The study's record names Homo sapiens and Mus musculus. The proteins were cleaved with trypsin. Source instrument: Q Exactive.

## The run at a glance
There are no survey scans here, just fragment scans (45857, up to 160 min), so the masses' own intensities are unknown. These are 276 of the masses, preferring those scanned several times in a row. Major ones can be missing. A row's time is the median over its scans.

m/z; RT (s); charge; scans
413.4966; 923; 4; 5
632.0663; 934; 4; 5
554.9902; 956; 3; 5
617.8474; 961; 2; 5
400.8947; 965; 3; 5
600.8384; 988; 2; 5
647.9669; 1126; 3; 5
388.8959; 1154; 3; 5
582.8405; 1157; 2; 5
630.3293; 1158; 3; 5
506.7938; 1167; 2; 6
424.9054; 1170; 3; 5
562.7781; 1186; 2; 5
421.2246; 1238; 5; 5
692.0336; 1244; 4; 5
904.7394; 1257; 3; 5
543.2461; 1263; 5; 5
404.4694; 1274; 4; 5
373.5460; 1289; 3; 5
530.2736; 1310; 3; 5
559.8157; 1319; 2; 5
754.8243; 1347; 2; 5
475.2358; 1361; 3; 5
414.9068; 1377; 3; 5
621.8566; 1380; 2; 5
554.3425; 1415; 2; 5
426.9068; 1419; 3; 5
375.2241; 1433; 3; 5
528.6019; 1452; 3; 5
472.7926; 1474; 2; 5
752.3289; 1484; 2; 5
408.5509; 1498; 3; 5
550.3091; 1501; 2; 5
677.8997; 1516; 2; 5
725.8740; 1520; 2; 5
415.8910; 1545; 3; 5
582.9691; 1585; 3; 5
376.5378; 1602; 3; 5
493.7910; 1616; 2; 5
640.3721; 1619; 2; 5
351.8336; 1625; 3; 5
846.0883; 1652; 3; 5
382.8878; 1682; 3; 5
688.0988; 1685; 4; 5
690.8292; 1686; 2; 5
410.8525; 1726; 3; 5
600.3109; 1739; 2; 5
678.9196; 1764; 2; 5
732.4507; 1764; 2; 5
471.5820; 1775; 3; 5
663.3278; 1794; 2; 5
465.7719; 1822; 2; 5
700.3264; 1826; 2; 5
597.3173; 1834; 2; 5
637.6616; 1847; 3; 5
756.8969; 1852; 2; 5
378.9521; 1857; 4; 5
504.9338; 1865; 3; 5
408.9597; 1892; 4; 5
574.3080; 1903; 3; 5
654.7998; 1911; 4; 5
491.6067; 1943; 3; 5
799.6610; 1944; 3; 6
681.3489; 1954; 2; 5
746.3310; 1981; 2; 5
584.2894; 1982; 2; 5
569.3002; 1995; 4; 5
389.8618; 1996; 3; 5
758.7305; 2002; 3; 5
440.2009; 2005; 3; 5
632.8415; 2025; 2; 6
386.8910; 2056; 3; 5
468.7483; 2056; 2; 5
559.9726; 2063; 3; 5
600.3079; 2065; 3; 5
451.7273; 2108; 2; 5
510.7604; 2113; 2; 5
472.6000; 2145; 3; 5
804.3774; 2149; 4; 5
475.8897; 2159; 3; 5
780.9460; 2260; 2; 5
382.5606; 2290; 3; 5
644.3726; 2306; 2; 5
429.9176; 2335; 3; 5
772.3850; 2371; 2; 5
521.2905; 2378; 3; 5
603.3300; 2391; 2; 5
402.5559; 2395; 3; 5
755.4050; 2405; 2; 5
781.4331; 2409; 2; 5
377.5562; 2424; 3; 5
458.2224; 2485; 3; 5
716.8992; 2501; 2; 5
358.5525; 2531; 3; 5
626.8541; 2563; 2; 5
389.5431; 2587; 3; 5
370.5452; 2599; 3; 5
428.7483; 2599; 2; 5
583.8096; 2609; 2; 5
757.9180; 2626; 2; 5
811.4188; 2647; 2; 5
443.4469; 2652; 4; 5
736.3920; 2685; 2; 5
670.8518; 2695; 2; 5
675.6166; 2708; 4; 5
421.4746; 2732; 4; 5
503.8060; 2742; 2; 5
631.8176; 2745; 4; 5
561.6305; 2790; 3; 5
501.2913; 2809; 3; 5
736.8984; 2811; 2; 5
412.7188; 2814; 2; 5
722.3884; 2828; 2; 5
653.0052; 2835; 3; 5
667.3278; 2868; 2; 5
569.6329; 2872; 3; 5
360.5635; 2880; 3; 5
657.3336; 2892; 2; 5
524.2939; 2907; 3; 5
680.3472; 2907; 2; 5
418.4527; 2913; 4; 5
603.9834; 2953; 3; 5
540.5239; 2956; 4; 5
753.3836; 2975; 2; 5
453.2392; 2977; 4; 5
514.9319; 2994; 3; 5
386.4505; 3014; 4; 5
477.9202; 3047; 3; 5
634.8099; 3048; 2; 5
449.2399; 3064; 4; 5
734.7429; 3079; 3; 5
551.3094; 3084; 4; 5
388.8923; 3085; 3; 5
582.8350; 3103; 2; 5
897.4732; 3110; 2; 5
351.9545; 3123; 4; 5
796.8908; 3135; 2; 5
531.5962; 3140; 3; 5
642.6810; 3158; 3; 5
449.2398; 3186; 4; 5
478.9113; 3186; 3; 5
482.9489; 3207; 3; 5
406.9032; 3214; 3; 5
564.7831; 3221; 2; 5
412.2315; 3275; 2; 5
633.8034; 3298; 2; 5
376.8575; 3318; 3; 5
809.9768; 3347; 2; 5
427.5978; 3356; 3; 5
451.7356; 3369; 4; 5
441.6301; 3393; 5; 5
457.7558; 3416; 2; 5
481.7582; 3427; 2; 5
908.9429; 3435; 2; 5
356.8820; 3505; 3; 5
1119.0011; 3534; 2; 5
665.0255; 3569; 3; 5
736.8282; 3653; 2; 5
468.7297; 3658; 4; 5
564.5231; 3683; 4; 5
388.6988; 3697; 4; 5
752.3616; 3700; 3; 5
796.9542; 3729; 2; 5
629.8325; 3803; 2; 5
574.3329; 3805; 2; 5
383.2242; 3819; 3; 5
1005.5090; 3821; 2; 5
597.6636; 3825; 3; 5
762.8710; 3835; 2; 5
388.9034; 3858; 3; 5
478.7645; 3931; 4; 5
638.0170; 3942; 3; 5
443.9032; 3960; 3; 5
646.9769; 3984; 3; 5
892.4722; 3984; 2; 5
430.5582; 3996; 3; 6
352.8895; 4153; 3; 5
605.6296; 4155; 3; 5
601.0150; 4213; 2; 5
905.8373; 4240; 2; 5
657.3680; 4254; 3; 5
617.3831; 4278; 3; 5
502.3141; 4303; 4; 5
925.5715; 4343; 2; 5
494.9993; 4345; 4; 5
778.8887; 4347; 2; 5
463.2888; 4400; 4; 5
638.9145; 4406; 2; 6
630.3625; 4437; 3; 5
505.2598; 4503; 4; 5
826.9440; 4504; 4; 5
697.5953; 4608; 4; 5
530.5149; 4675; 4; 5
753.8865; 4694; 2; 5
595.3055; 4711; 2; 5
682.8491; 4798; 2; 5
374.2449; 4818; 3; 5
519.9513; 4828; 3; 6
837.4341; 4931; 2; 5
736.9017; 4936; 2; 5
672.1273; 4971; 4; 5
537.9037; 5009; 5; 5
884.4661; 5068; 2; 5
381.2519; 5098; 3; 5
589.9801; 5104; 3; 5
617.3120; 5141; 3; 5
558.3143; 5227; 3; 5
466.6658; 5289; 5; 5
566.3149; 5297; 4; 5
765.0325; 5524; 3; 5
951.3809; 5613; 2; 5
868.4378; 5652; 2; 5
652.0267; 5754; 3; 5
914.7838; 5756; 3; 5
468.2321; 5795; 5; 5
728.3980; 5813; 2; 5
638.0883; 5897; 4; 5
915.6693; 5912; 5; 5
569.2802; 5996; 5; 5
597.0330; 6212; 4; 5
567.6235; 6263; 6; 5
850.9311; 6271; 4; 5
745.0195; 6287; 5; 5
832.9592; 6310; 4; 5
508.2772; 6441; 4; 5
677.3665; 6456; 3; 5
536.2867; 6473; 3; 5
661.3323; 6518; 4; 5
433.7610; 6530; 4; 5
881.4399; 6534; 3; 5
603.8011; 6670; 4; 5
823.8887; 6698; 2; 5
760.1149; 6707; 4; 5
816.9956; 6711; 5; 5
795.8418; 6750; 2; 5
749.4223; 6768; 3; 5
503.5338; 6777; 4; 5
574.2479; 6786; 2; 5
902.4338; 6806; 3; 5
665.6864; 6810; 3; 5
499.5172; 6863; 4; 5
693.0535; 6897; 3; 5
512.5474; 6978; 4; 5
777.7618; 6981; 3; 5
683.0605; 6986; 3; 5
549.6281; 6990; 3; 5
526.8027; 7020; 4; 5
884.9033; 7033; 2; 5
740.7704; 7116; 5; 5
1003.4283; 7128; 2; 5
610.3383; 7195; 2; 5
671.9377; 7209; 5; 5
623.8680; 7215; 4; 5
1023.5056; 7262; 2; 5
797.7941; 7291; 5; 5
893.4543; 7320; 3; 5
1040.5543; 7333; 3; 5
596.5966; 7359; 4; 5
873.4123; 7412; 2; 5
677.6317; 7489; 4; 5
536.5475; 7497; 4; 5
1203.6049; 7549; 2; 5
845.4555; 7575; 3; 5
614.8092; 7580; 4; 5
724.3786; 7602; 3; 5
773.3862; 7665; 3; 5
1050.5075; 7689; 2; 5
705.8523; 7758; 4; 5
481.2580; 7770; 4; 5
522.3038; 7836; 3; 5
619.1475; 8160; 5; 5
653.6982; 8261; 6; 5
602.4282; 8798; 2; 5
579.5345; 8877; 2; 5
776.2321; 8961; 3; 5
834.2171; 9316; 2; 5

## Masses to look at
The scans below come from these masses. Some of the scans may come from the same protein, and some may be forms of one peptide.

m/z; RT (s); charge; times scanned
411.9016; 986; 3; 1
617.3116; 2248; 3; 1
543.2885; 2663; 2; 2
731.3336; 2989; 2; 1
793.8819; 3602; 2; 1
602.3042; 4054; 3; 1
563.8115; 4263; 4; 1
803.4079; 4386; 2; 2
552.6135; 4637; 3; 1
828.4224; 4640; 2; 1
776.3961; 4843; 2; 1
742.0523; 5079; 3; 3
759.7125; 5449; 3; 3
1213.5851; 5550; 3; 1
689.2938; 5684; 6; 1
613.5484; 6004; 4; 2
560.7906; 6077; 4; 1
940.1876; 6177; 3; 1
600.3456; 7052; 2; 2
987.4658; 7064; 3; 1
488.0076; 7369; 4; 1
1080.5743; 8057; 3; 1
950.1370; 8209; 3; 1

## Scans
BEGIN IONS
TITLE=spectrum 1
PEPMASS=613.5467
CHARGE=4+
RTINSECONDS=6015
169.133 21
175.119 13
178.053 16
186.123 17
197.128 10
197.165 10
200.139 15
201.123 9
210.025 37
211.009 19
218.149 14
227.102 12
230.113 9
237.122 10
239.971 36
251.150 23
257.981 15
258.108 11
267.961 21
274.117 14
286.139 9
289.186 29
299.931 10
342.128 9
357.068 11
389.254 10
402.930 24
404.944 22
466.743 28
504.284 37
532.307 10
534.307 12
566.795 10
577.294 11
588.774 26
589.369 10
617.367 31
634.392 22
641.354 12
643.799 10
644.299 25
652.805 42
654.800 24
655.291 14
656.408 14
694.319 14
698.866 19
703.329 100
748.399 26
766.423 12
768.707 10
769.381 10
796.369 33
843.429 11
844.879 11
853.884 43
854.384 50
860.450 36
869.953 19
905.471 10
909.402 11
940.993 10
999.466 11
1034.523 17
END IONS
Likeliest peptide: KIFDLQDWTQEDERDKDAAK
Confidence: 0.90
Also possible: nothing close
Source protein: Succinate--CoA ligase [ADP-forming] subunit beta, mitochondrial (SUCLA2, Q9P2R7)
Peak labels:
186.123	b3-H2O^2+
200.139	y2-H2O
201.123	y2-NH3
218.149	y2
230.113	TQ internal
258.108	QE internal
289.186	y3
389.254	b3
466.743	y8^2+
504.284	b4
532.307	y5
588.774	y10^2+
589.369	a5
617.367	b5
643.799	y11-H2O^2+
644.299	y11-NH3^2+
652.805	y11^2+
703.329	y12^2+
796.369	y13^2+
843.429	b7-NH3
844.879	y14-H2O^2+
853.884	y14^2+
854.384	y14^2+ 13C
860.450	b7
909.402	y15-NH3^2+

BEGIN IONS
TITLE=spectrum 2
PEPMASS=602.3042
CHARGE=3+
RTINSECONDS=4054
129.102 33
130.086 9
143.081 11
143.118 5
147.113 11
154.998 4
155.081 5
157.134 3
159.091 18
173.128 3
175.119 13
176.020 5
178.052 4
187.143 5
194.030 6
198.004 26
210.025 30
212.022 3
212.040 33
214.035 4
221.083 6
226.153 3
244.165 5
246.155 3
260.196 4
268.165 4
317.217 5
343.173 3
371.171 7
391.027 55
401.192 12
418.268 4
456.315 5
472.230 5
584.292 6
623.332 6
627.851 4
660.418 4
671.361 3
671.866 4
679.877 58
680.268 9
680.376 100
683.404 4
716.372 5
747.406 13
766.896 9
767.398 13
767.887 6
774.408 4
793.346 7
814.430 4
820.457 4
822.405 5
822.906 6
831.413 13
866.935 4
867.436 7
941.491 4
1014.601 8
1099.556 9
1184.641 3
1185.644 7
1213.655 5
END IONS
Likeliest peptide: AAETC(+57.02)QEPKEFRLPK selected as M+1
Confidence: 0.90
Also possible: nothing close
Source protein: NADH dehydrogenase [ubiquinone] 1 alpha subcomplex assembly factor 4 (NDUFAF4, Q9P032)
Peak labels:
129.102	y1-H2O
130.086	y1-NH3
143.081	b2
147.113	y1
226.153	y2-H2O
244.165	y2
660.418	y5
716.372	y11^2+
766.896	y12^2+
767.398	y12^2+ 13C
822.405	y13-H2O^2+
822.906	y13-NH3^2+
831.413	y13^2+
866.935	y14^2+
867.436	y14^2+ 13C
1014.601	y8

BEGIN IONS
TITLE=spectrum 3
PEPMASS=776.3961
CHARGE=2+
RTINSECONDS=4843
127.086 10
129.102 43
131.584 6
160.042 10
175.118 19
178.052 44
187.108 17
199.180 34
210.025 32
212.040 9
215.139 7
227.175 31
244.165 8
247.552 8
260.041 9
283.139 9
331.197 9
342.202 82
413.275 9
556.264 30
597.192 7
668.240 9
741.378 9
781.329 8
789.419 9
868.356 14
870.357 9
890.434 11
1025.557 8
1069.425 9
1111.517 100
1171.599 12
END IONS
Likeliest peptide: LLDVPTGDC(+57.02)HISPK
Confidence: 0.90
Also possible: nothing close
Source protein: Mitochondrial nucleoid-associated protein 1 (MTNAP1, Q9BSJ5)
Peak labels:
129.102	y1-H2O
199.180	a2
227.175	b2
244.165	y2
331.197	y3
342.202	b3
556.264	y10^2+
668.240	PTGDC(+57.02)H internal
1111.517	y10

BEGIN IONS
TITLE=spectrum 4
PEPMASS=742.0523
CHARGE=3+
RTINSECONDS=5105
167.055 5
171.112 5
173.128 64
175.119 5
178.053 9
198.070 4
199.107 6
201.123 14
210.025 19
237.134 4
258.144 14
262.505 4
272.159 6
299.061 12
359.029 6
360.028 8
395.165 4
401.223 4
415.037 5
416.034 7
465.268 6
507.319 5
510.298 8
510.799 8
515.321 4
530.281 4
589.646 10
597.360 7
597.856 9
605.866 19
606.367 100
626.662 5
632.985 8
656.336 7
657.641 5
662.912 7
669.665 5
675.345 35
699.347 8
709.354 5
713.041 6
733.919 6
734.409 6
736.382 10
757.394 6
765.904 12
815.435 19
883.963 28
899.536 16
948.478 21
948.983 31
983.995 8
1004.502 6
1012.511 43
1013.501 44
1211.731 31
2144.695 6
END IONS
Likeliest peptide: SLGAEHVITEEELRRPEMK
Confidence: 0.90
Also possible: nothing close
Source protein: Enoyl-[acyl-carrier-protein] reductase, mitochondrial (MECR, Q9BV79)
Peak labels:
173.128	a2
201.123	b2
258.144	b3
395.165	GAEH internal
465.268	y7^2+
656.336	y16^3+
675.345	y17^3+
709.354	y11^2+
713.041	y18^3+
736.382	precursor-NH3^3+
757.394	y12-NH3^2+
765.904	y12^2+
815.435	y13^2+
883.963	y14^2+
948.478	y15^2+
948.983	y15^2+ 13C
983.995	y16^2+
1012.511	y17^2+

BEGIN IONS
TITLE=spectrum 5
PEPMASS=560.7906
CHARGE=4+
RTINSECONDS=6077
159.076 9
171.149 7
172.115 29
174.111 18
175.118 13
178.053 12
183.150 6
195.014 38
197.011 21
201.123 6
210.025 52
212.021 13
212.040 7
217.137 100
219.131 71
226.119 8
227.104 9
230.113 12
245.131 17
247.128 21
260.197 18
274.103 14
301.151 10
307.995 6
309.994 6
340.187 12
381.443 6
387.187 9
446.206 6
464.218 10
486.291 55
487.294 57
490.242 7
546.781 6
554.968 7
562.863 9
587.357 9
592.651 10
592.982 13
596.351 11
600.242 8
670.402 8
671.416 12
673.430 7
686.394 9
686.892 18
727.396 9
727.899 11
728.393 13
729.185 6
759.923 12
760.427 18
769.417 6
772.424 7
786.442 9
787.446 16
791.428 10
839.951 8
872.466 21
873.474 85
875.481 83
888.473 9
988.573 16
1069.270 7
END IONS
Likeliest peptide: TGAAYPC(+57.02)FC(+57.02)SPQRLELLKK selected as M+1
Confidence: 0.90
Also possible: nothing close
Source protein: Nondiscriminating glutamyl-tRNA synthetase EARS2, mitochondrial (EARS2, Q5JPH6)
Peak labels:
159.076	b2
230.113	b3
301.151	b4
446.206	b5-H2O
464.218	b5
562.863	y9^2+
592.651	y14^3+
592.982	y14^3+ 13C
686.394	y11^2+
686.892	y11^2+ 13C
759.923	y12^2+
760.427	y12^2+ 13C
839.951	y13^2+
888.473	y14^2+

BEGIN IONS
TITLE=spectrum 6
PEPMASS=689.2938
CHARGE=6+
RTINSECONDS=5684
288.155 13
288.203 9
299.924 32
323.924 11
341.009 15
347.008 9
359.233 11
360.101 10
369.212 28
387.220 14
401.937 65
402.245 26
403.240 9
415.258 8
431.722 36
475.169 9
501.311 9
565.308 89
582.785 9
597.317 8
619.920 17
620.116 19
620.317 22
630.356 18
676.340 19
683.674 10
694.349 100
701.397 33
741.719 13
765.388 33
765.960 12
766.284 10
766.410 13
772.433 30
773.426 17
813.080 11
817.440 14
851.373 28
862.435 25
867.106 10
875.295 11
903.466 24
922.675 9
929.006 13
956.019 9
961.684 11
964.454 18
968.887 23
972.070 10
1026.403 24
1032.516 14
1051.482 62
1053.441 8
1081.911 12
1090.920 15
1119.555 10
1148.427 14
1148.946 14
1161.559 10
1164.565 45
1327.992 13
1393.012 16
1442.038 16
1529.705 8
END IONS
Likeliest peptide: SVTVVEDDEDEDGDDLLHHHHGSHC(+57.02)SSSGDPAEYNLR
Confidence: 0.60
Also possible: nothing close
Source protein: Prelamin-A/C (LMNA, P02545), if the peptide is right
Peak labels:
288.155	b3
288.203	y2
360.101	EDD internal
369.212	b4-H2O
387.220	b4
402.245	y3
431.722	y7^2+
565.308	y4
597.317	b6-H2O
676.340	y5-H2O
694.349	y5
765.388	y6
862.435	y7

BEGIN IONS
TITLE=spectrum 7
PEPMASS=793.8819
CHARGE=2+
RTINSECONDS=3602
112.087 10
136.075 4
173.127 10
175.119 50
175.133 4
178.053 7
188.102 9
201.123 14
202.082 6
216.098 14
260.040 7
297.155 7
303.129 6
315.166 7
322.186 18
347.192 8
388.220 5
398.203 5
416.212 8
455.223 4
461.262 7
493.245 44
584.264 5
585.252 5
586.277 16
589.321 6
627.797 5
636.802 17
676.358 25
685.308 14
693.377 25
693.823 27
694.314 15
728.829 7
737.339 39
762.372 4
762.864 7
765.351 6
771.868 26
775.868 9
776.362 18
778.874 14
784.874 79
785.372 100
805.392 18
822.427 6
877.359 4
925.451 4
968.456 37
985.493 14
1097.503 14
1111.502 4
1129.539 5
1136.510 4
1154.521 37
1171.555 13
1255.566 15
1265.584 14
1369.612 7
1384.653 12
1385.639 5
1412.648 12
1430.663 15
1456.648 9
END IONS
Likeliest peptide: LSNTGEYESQRFR
Confidence: 0.99
Also possible: nothing close
Source protein: Isoform 2 of Probable thioesterase PNKD (PNKD, Q8N490-2)
Peak labels:
112.087	immonium R-NH3
136.075	immonium Y
173.127	a2
175.119	y1
188.102	NT-CO internal
201.123	b2
202.082	SN internal
216.098	NT internal
297.155	b3-H2O
303.129	SNT internal
315.166	b3
322.186	y2
388.220	a4
398.203	b4-H2O
416.212	b4
455.223	b5-H2O
461.262	y3-NH3
493.245	y7^2+
584.264	b6-H2O
585.252	b6-NH3
586.277	y9^2+
589.321	y4-NH3
627.797	y10-H2O^2+
636.802	y10^2+
676.358	y5-NH3
685.308	y11-NH3^2+
693.377	y5
693.823	y11^2+
728.829	y12-NH3^2+
737.339	y12^2+
765.351	b7
784.874	precursor-H2O^2+
785.372	precursor-NH3^2+
805.392	y6-NH3
822.427	y6
877.359	b8-NH3
968.456	y7-NH3
985.493	y7
1097.503	y8-NH3
1154.521	y9-NH3
1171.555	y9
1255.566	y10-NH3
1265.584	b11
1369.612	y11-NH3
1384.653	a12
1412.648	b12
1456.648	y12-NH3

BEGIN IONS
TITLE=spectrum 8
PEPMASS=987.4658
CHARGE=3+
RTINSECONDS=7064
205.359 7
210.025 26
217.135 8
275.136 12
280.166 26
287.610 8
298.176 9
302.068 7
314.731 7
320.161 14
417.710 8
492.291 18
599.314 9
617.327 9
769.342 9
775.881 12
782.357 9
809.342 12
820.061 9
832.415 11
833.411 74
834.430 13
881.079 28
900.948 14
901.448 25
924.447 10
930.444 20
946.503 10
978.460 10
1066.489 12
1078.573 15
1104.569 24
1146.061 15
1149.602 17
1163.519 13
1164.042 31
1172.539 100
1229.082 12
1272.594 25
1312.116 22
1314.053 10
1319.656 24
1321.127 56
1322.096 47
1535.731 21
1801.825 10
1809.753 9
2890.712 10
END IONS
Likeliest peptide: TAFPSLPDTDDHKTDNTGTLPEDVAFR
Confidence: 0.99
Also possible: nothing close
Source protein: Acyl-coenzyme A diphosphatase NUDT19 (NUDT19, A8MXV4)
Peak labels:
280.166	PSL-H2O internal
298.176	PSL internal
320.161	b3
492.291	y4
599.314	b6-H2O
617.327	b6
832.415	y15^2+
833.411	y7
881.079	y24^3+
900.948	y16^2+
901.448	y16^2+ 13C
930.444	b9
946.503	y8
1066.489	y19^2+
1104.569	y10
1163.519	y21-H2O^2+
1172.539	y21^2+
1229.082	y22^2+
1272.594	y23^2+
1312.116	y24-H2O^2+
1319.656	y12
1321.127	y24^2+
1535.731	y14

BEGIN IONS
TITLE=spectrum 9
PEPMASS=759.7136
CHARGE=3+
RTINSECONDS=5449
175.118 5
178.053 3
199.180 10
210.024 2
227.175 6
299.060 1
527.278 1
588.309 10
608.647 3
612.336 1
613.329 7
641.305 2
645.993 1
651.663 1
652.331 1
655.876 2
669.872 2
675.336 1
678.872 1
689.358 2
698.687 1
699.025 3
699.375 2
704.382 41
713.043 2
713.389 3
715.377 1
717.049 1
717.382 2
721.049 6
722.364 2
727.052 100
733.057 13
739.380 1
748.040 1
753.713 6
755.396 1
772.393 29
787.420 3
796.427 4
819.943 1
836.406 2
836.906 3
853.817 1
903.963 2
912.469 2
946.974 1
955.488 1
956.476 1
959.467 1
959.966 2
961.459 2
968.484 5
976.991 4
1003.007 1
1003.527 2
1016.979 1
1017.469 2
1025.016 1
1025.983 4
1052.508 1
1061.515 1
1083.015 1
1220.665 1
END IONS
Likeliest peptide: LLEGEEERLRLS(+79.97)PSPTSQR
Confidence: 0.99
Also possible: nothing close
Source protein: Prelamin-A/C (LMNA, P02545)
Peak labels:
175.118	y1
199.180	a2
227.175	b2
588.309	y5
613.329	b10^2+
641.305	y16^3+
652.331	y11-H2O^2+
669.872	b11^2+
675.336	y6
704.382	b12-H3PO4^2+
727.052	precursor-H3PO4^3+
739.380	y12^2+
753.713	precursor-H2O^3+
772.393	y7
796.427	b14-H3PO4^2+
836.406	b14-H2O^2+
836.906	b14-NH3^2+
912.469	y16-H3PO4^2+
956.476	b8
961.459	y16^2+
976.991	y17-H3PO4^2+
1003.007	b18-H3PO4^2+
1016.979	y17-H2O^2+
1017.469	y17-NH3^2+
1025.983	y17^2+

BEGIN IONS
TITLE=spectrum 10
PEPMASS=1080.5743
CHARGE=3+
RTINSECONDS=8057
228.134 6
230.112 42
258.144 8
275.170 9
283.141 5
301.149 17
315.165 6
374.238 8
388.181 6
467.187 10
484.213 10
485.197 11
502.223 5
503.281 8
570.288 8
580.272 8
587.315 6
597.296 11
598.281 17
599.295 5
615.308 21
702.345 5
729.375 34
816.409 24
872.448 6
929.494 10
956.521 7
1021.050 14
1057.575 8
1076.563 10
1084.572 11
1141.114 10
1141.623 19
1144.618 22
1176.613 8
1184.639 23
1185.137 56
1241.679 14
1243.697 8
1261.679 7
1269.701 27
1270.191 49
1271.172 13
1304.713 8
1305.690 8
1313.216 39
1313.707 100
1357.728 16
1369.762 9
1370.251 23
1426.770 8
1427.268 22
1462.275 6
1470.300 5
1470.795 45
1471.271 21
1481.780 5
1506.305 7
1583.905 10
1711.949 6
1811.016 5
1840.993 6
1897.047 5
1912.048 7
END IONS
Likeliest peptide: SAAASNLSGLSLQEAQQILNVSKLSPEEVQK
Confidence: 0.99
Also possible: nothing close
Source protein: Mitochondrial import inner membrane translocase subunit TIM16 (PAM16, Q9Y3D7) (or a close relative)
Peak labels:
228.134	NL internal
230.112	b3
258.144	y2-NH3
275.170	y2
283.141	b4-H2O
301.149	b4
315.165	SNL internal
374.238	y3
388.181	b5
484.213	b6-H2O
485.197	b6-NH3
502.223	b6
503.281	y4
587.315	a7
597.296	b7-H2O
598.281	b7-NH3
615.308	b7
702.345	b8
729.375	y6
816.409	y7
872.448	b10
929.494	y8
1057.575	y9
1084.572	y19^2+
1141.114	y20^2+
1141.623	y20^2+ 13C
1144.618	y10
1184.639	y21^2+
1185.137	y21^2+ 13C
1243.697	y11
1269.701	y23^2+
1304.713	b26^2+
1313.216	y24^2+
1313.707	y24^2+ 13C
1357.728	y12
1369.762	y25^2+
1426.770	y26^2+
1427.268	y26^2+ 13C
1470.300	y27^2+
1470.795	y13
1583.905	y14
1711.949	y15

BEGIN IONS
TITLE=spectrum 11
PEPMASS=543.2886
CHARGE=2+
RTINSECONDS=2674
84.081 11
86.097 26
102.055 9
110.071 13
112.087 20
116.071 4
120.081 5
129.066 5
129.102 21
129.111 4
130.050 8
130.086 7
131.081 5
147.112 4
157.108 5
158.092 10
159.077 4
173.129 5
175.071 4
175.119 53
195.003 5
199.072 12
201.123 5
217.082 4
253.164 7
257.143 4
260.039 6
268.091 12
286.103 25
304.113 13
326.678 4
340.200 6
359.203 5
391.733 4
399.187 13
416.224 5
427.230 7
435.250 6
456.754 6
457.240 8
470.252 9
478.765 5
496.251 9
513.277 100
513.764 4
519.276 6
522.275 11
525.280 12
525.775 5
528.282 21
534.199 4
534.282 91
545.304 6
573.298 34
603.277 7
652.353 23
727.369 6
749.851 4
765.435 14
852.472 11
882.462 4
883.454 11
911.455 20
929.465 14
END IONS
Likeliest peptide: (+42.01)-SSSLRPGPSR
Confidence: 0.99
Also possible: nothing close
Source protein: Acyl-coenzyme A diphosphatase NUDT19 (NUDT19, A8MXV4)
Peak labels:
86.097	immonium L/I
102.055	a1
112.087	immonium R-NH3
130.050	b1
157.108	y1-H2O
158.092	y1-NH3
173.129	SL-CO internal
175.071	SS internal
175.119	y1
199.072	b2-H2O
201.123	SL internal
217.082	b2
257.143	y5^2+
286.103	b3-H2O
304.113	b3
359.203	y3
391.733	y7^2+
399.187	b4-H2O
416.224	y4
435.250	y8^2+
470.252	y9-NH3^2+
478.765	y9^2+
496.251	y5-NH3
513.277	y5
534.282	precursor-H2O^2+
545.304	a5
573.298	b5
727.369	b7
765.435	y7-NH3
852.472	y8-NH3
911.455	b9

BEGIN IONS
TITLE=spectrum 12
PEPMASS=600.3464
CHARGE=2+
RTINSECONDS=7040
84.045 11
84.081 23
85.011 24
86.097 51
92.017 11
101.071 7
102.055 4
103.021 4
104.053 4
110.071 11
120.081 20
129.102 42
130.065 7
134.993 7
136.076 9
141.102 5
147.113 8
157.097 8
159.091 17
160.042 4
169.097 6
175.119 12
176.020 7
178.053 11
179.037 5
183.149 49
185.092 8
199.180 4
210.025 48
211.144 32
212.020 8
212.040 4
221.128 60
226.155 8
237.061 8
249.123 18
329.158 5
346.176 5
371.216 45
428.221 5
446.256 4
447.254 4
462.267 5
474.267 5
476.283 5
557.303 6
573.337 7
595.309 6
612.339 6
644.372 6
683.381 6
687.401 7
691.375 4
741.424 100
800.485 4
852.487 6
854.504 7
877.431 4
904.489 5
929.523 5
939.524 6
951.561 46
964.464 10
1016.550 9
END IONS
Likeliest peptide: TFPLPAVGLER
Confidence: 0.90
Also possible: nothing close
Source protein: Mitochondrial nucleoid-associated protein 1 (MTNAP1, Q9BSJ5)
Peak labels:
84.045	immonium E-H2O
86.097	immonium L/I
102.055	immonium E
120.081	immonium F
129.102	VG-CO internal
141.102	PA-CO internal
157.097	VG internal
169.097	PA internal
175.119	y1
183.149	PL-CO internal
211.144	PL internal
221.128	a2
249.123	b2
346.176	b3
371.216	y7^2+
474.267	y4
476.283	y9^2+
573.337	y5
644.372	y6
741.424	y7
854.504	y8
951.561	y9

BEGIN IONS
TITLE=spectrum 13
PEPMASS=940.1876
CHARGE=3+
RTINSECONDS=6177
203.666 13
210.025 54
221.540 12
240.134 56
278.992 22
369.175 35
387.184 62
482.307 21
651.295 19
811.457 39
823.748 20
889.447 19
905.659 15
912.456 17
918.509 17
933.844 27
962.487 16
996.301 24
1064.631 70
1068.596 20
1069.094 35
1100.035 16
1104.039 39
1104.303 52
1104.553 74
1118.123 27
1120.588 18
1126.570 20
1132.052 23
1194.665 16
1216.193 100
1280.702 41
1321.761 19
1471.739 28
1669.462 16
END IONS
Likeliest peptide: unassigned

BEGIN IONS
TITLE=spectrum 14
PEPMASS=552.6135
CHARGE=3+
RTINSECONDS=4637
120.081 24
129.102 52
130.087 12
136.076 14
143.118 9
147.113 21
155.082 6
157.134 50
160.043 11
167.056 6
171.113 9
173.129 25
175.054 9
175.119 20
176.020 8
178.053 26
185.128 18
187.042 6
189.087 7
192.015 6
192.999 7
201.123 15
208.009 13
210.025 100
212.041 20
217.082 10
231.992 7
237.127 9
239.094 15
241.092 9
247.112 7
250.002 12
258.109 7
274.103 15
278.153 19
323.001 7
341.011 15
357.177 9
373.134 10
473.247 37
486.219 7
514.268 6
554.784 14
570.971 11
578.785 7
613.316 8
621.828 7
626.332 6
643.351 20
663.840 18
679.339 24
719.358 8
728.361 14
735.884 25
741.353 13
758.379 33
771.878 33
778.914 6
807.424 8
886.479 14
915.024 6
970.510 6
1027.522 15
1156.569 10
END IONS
Likeliest peptide: LSEGLEGTKYSNVMK
Confidence: 0.99
Also possible: nothing close
Source protein: Nondiscriminating glutamyl-tRNA synthetase EARS2, mitochondrial (EARS2, Q5JPH6)
Peak labels:
129.102	y1-H2O
130.087	y1-NH3
136.076	immonium Y
147.113	y1
173.129	a2
201.123	b2
274.103	SEG internal
278.153	y2
357.177	GLEG internal
514.268	y9^2+
578.785	y10^2+
626.332	y11-H2O^2+
663.840	y12^2+
719.358	y13-H2O^2+
728.361	y13^2+
741.353	y6
771.878	y14^2+
970.510	y8
1027.522	y9
1156.569	y10

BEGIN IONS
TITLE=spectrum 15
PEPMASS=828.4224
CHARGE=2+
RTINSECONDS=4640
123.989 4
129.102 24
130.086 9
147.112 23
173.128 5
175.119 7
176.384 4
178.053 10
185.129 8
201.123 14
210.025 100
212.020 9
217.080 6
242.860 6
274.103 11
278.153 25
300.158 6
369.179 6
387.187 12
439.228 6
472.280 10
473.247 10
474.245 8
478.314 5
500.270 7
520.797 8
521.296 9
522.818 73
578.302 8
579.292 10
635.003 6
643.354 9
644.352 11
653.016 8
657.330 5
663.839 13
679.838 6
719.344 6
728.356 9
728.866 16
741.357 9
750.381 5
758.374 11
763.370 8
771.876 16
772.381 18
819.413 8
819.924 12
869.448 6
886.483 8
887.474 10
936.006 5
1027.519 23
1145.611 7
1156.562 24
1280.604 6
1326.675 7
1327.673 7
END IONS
The same neutral mass as scan 14, in a different charge state and at about the same time. Recurring here: that scan's y1, y2, y6, y9, y10, y12^2+, y13^2+ and y14^2+.
Likeliest peptide: LSEGLEGTKYSNVMK
Confidence: 0.99
Also possible: nothing close
Source protein: Nondiscriminating glutamyl-tRNA synthetase EARS2, mitochondrial (EARS2, Q5JPH6)
Peak labels:
129.102	y1-H2O
130.086	y1-NH3
147.112	y1
173.128	a2
201.123	b2
274.103	SEG internal
278.153	y2
300.158	EGL internal
369.179	b4-H2O
387.187	b4
500.270	b5
578.302	y5
663.839	y12^2+
728.356	y13^2+
741.357	y6
763.370	y14-NH3^2+
771.876	y14^2+
772.381	y14^2+ 13C
819.413	precursor-H2O^2+
869.448	y7
1027.519	y9
1156.562	y10
1326.675	y12
1327.673	y12 13C

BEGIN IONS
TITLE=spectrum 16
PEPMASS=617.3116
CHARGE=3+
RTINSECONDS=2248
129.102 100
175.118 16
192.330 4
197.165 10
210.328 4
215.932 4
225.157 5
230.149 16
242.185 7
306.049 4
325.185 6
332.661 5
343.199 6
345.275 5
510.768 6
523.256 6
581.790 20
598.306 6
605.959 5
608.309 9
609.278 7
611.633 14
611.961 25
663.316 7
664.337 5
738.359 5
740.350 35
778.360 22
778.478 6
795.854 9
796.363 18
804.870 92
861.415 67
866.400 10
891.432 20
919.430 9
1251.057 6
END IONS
Likeliest peptide: KLESTESRSSFSQHAR
Confidence: 0.90
Also possible: nothing close
Source protein: Prelamin-A/C (LMNA, P02545)
Peak labels:
175.118	y1
225.157	b2-NH3
242.185	b2
581.790	y10^2+
598.306	y5
611.633	precursor-NH3^3+
740.350	y13^2+
795.854	y14-H2O^2+
796.363	y14-NH3^2+
804.870	y14^2+
861.415	y15^2+
919.430	y8

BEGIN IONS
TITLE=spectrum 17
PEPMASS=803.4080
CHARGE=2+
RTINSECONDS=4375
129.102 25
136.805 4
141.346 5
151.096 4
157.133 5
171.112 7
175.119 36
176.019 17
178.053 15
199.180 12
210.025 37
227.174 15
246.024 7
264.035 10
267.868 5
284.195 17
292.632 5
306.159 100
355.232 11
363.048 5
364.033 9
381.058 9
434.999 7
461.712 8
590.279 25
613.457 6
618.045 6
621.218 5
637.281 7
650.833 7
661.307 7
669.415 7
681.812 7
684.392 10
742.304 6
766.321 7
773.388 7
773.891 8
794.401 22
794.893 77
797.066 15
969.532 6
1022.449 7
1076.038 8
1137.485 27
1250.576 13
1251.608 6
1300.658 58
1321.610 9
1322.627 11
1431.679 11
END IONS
Likeliest peptide: LLAEKEREMAEMR
Confidence: 0.99
Also possible: nothing close
Source protein: Prelamin-A/C (LMNA, P02545)
Peak labels:
175.119	y1
199.180	a2
227.174	b2
306.159	y2
461.712	y7^2+
590.279	y9^2+
637.281	y5
650.833	b11^2+
681.812	y11-NH3^2+
684.392	b6
766.321	y6
794.401	precursor-H2O^2+
794.893	precursor-NH3^2+
969.532	b8
1300.658	b11
1431.679	b12

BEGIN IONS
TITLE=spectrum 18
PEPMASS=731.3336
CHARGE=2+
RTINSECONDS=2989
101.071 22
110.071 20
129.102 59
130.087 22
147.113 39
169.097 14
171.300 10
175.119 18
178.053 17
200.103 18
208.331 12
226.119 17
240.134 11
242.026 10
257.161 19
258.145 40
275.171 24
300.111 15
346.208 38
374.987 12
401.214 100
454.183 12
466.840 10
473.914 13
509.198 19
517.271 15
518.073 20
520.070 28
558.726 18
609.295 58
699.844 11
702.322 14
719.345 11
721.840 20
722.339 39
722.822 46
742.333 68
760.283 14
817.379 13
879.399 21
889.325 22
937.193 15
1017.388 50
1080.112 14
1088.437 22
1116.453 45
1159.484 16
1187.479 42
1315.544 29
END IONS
Likeliest peptide: C(+39.99)RNMSQEQVAQK
Confidence: 0.70
Also possible: nothing close
Source protein: Nondiscriminating glutamyl-tRNA synthetase EARS2, mitochondrial (EARS2, Q5JPH6), if the peptide is right
Peak labels:
101.071	immonium Q
129.102	y1-H2O
130.087	y1-NH3
147.113	y1
200.103	AQ internal
257.161	y2-H2O
258.145	y2-NH3
275.171	y2
300.111	b2
346.208	y3
509.198	b8^2+
558.726	b9^2+
722.822	precursor-NH3^2+
760.283	b6
889.325	b7
1017.388	b8
1116.453	b9
1187.479	b10
1315.544	b11

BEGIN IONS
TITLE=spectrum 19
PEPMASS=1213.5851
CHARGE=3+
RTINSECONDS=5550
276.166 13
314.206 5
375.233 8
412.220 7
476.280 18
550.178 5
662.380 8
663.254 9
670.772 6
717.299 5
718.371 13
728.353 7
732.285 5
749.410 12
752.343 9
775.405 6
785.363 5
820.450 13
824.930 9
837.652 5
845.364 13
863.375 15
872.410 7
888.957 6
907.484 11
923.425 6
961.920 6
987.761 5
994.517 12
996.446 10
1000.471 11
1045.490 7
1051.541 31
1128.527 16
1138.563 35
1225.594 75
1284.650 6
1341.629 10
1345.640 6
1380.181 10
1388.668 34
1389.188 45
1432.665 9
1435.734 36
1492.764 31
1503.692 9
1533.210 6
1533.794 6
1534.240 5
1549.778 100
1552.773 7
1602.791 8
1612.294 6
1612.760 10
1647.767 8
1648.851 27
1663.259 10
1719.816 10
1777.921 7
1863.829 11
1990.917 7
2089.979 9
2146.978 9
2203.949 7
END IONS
Likeliest peptide: TVLCGTCGQPADKASASGSGAQVGGPISSGSSASSVTVTR
Confidence: 0.99
Also possible: nothing close
Source protein: Prelamin-A/C (LMNA, P02545)
Peak labels:
276.166	y2
314.206	b3
375.233	y3
412.220	PADK internal
476.280	y4
662.380	y6
717.299	b8-H2O
718.371	y15^2+
749.410	y7
752.343	b16^2+
775.405	y17^2+
820.450	y8
824.930	y18^2+
845.364	b9-H2O
863.375	b9
888.957	y19^2+
907.484	y9
923.425	b21-NH3^2+
994.517	y10
1045.490	b23^2+
1051.541	y11
1138.563	y12
1225.594	y13
1345.640	b14
1380.181	y31-NH3^2+
1388.668	y31^2+
1432.665	b15
1435.734	y15
1492.764	y16
1503.692	b16
1549.778	y17
1602.791	y36-H2O^2+
1647.767	b18
1648.851	y18
1663.259	y37^2+
1719.816	y38^2+
1990.917	b22
2089.979	b23
2146.978	b24

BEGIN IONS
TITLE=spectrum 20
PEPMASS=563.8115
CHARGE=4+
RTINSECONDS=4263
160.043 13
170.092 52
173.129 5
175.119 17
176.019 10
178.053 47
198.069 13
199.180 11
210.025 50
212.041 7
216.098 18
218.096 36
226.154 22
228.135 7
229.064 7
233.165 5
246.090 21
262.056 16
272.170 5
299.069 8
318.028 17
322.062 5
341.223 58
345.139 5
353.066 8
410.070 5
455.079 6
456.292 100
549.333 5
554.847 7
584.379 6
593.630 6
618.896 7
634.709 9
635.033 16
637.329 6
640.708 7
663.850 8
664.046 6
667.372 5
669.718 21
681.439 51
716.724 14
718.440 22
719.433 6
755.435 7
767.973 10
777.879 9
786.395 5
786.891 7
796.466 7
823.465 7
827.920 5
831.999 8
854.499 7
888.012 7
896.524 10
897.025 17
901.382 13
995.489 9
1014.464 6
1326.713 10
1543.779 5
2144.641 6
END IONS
Likeliest peptide: NMSQEQVAQKLAKDPKPAIR
Confidence: 0.99
Also possible: nothing close
Source protein: Nondiscriminating glutamyl-tRNA synthetase EARS2, mitochondrial (EARS2, Q5JPH6)
Peak labels:
175.119	y1
216.098	SQ internal
218.096	a2
226.154	PK internal
228.135	QV internal
229.064	b2-NH3
246.090	b2
341.223	y6^2+
345.139	SQE internal
456.292	y4
554.847	y10^2+
618.896	y11^2+
640.708	y17^3+
669.718	y18^3+
681.439	y6
718.440	y13^2+
767.973	y14^2+
777.879	b14-NH3^2+
786.395	b14^2+
786.891	b14^2+ 13C
796.466	y7
831.999	y15^2+
888.012	y16-NH3^2+
896.524	y16^2+
897.025	y16^2+ 13C

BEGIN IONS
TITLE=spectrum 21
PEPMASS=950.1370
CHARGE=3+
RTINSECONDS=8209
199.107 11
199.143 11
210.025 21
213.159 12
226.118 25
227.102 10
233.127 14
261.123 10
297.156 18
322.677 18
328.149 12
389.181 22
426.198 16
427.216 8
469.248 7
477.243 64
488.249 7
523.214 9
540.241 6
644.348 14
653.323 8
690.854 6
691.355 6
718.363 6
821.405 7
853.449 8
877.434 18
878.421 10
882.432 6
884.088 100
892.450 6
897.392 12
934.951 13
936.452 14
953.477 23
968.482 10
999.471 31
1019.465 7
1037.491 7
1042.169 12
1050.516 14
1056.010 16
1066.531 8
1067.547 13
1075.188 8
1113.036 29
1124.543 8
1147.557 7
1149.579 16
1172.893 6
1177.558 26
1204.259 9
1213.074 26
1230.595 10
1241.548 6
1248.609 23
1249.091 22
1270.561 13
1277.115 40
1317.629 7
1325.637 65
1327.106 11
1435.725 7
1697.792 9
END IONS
Likeliest peptide: VVPGAAENIEDMLEWAGIPPDESPRR
Confidence: 0.99
Also possible: nothing close
Source protein: Nondiscriminating glutamyl-tRNA synthetase EARS2, mitochondrial (EARS2, Q5JPH6)
Peak labels:
199.143	b2
226.118	PGA internal
297.156	PGAA internal
322.677	y5^2+
426.198	PGAAE internal
477.243	y8^2+
540.241	PGAAEN internal
644.348	y5
690.854	y12^2+
691.355	y12^2+ 13C
877.434	y15^2+
884.088	y24^3+
934.951	y16^2+
936.452	y8-NH3
953.477	y8
999.471	y17^2+
1056.010	y18^2+
1113.036	y19^2+
1177.558	y20^2+
1213.074	y21^2+
1277.115	y23^2+
1325.637	y24^2+

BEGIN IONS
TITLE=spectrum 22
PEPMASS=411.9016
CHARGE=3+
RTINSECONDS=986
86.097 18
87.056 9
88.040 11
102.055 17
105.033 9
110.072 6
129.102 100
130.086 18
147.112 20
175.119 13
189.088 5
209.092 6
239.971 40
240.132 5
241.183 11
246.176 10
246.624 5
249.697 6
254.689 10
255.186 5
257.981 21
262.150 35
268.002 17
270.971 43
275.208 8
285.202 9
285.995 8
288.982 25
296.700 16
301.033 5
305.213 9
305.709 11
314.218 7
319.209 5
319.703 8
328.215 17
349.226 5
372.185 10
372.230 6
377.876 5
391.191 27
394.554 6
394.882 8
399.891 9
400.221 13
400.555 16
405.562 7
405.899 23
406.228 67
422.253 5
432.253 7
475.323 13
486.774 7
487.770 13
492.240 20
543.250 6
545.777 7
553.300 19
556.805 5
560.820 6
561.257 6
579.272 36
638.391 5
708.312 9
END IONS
Likeliest peptide: KRKLESTESR
Confidence: 0.99
Also possible: nothing close
Source protein: Prelamin-A/C (LMNA, P02545)
Peak labels:
86.097	immonium L/I
102.055	immonium E
175.119	y1
246.624	y4^2+
254.689	b4-H2O^2+
262.150	y2
285.202	b2
319.209	b5-H2O^2+
319.703	b5-NH3^2+
328.215	b5^2+
391.191	y3
405.899	precursor-H2O^3+
406.228	precursor-NH3^3+
422.253	b7^2+
486.774	b8^2+
492.240	y4
553.300	y9^2+
561.257	y5-H2O
579.272	y5
638.391	b5-NH3
708.312	y6

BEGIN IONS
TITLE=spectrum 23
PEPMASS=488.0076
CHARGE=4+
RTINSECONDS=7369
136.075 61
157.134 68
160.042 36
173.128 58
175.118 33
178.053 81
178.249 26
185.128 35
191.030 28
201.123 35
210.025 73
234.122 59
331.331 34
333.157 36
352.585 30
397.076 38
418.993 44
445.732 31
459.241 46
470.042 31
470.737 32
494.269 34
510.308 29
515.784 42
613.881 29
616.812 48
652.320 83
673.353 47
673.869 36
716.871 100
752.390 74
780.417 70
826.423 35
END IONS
Likeliest peptide: LANFASLSDLHKFC(+57.02)LGR
Confidence: 0.99
Also possible: nothing close
Source protein: Acyl-coenzyme A diphosphatase NUDT19 (NUDT19, A8MXV4)
Peak labels:
157.134	a2
173.128	SL-CO internal
175.118	y1
185.128	b2
201.123	SL internal
333.157	ANF internal
459.241	y7^2+
494.269	DLHK internal
515.784	y8^2+
616.812	y10^2+
652.320	y5
673.353	y11^2+
716.871	y12^2+
752.390	y13^2+
780.417	y6

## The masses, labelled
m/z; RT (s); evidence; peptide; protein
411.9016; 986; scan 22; KRKLESTESR; LMNA
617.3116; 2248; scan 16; KLESTESRSSFSQHAR; LMNA
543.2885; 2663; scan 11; (+42.01)-SSSLRPGPSR; NUDT19
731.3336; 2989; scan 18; C(+39.99)RNMSQEQVAQK (uncertain); EARS2, if the peptide is right
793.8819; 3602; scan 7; LSNTGEYESQRFR; PNKD
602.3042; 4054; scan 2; AAETC(+57.02)QEPKEFRLPK selected as M+1; NDUFAF4
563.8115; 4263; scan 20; NMSQEQVAQKLAKDPKPAIR; EARS2
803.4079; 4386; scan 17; LLAEKEREMAEMR; LMNA
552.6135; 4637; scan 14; LSEGLEGTKYSNVMK; EARS2
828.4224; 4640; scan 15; LSEGLEGTKYSNVMK; EARS2
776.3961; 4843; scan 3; LLDVPTGDC(+57.02)HISPK; MTNAP1
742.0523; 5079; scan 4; SLGAEHVITEEELRRPEMK; MECR
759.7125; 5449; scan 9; LLEGEEERLRLS(+79.97)PSPTSQR; LMNA
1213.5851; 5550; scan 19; TVLCGTCGQPADKASASGSGAQVGGPISSGSSASSVTVTR; LMNA
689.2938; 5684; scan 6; SVTVVEDDEDEDGDDLLHHHHGSHC(+57.02)SSSGDPAEYNLR (uncertain); LMNA, if the peptide is right
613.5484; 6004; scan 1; KIFDLQDWTQEDERDKDAAK; SUCLA2
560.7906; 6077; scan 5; TGAAYPC(+57.02)FC(+57.02)SPQRLELLKK selected as M+1; EARS2
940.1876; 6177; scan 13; no label; -
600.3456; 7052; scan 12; TFPLPAVGLER; MTNAP1
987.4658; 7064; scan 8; TAFPSLPDTDDHKTDNTGTLPEDVAFR; NUDT19
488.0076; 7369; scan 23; LANFASLSDLHKFC(+57.02)LGR; NUDT19
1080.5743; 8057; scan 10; SAAASNLSGLSLQEAQQILNVSKLSPEEVQK; PAM16 (or a close relative)
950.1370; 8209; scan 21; VVPGAAENIEDMLEWAGIPPDESPRR; EARS2

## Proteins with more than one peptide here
- Scans 3 and 12: 2 peptides of Mitochondrial nucleoid-associated protein 1 (MTNAP1, Q9BSJ5). These scans cover residues 92-102 and 220-233 of its 609 residues.
- Scans 5, 14, 15, 20 and 21: 4 peptides of Nondiscriminating glutamyl-tRNA synthetase EARS2, mitochondrial (EARS2, Q5JPH6). These scans cover residues 83-108, 134-152, 169-188 and 472-486 of its 523 residues. Scan 18 may belong here too.
- Scans 8, 11 and 23: 3 peptides of Acyl-coenzyme A diphosphatase NUDT19 (NUDT19, A8MXV4). These scans cover residues 2-11, 99-125 and 267-283 of its 375 residues.
- Scans 9, 16, 17, 19 and 22: 5 peptides of Prelamin-A/C (LMNA, P02545). These scans cover residues 337-349, 379-397, 418-435 and 585-624 of its 664 residues. Scan 6 may belong here too.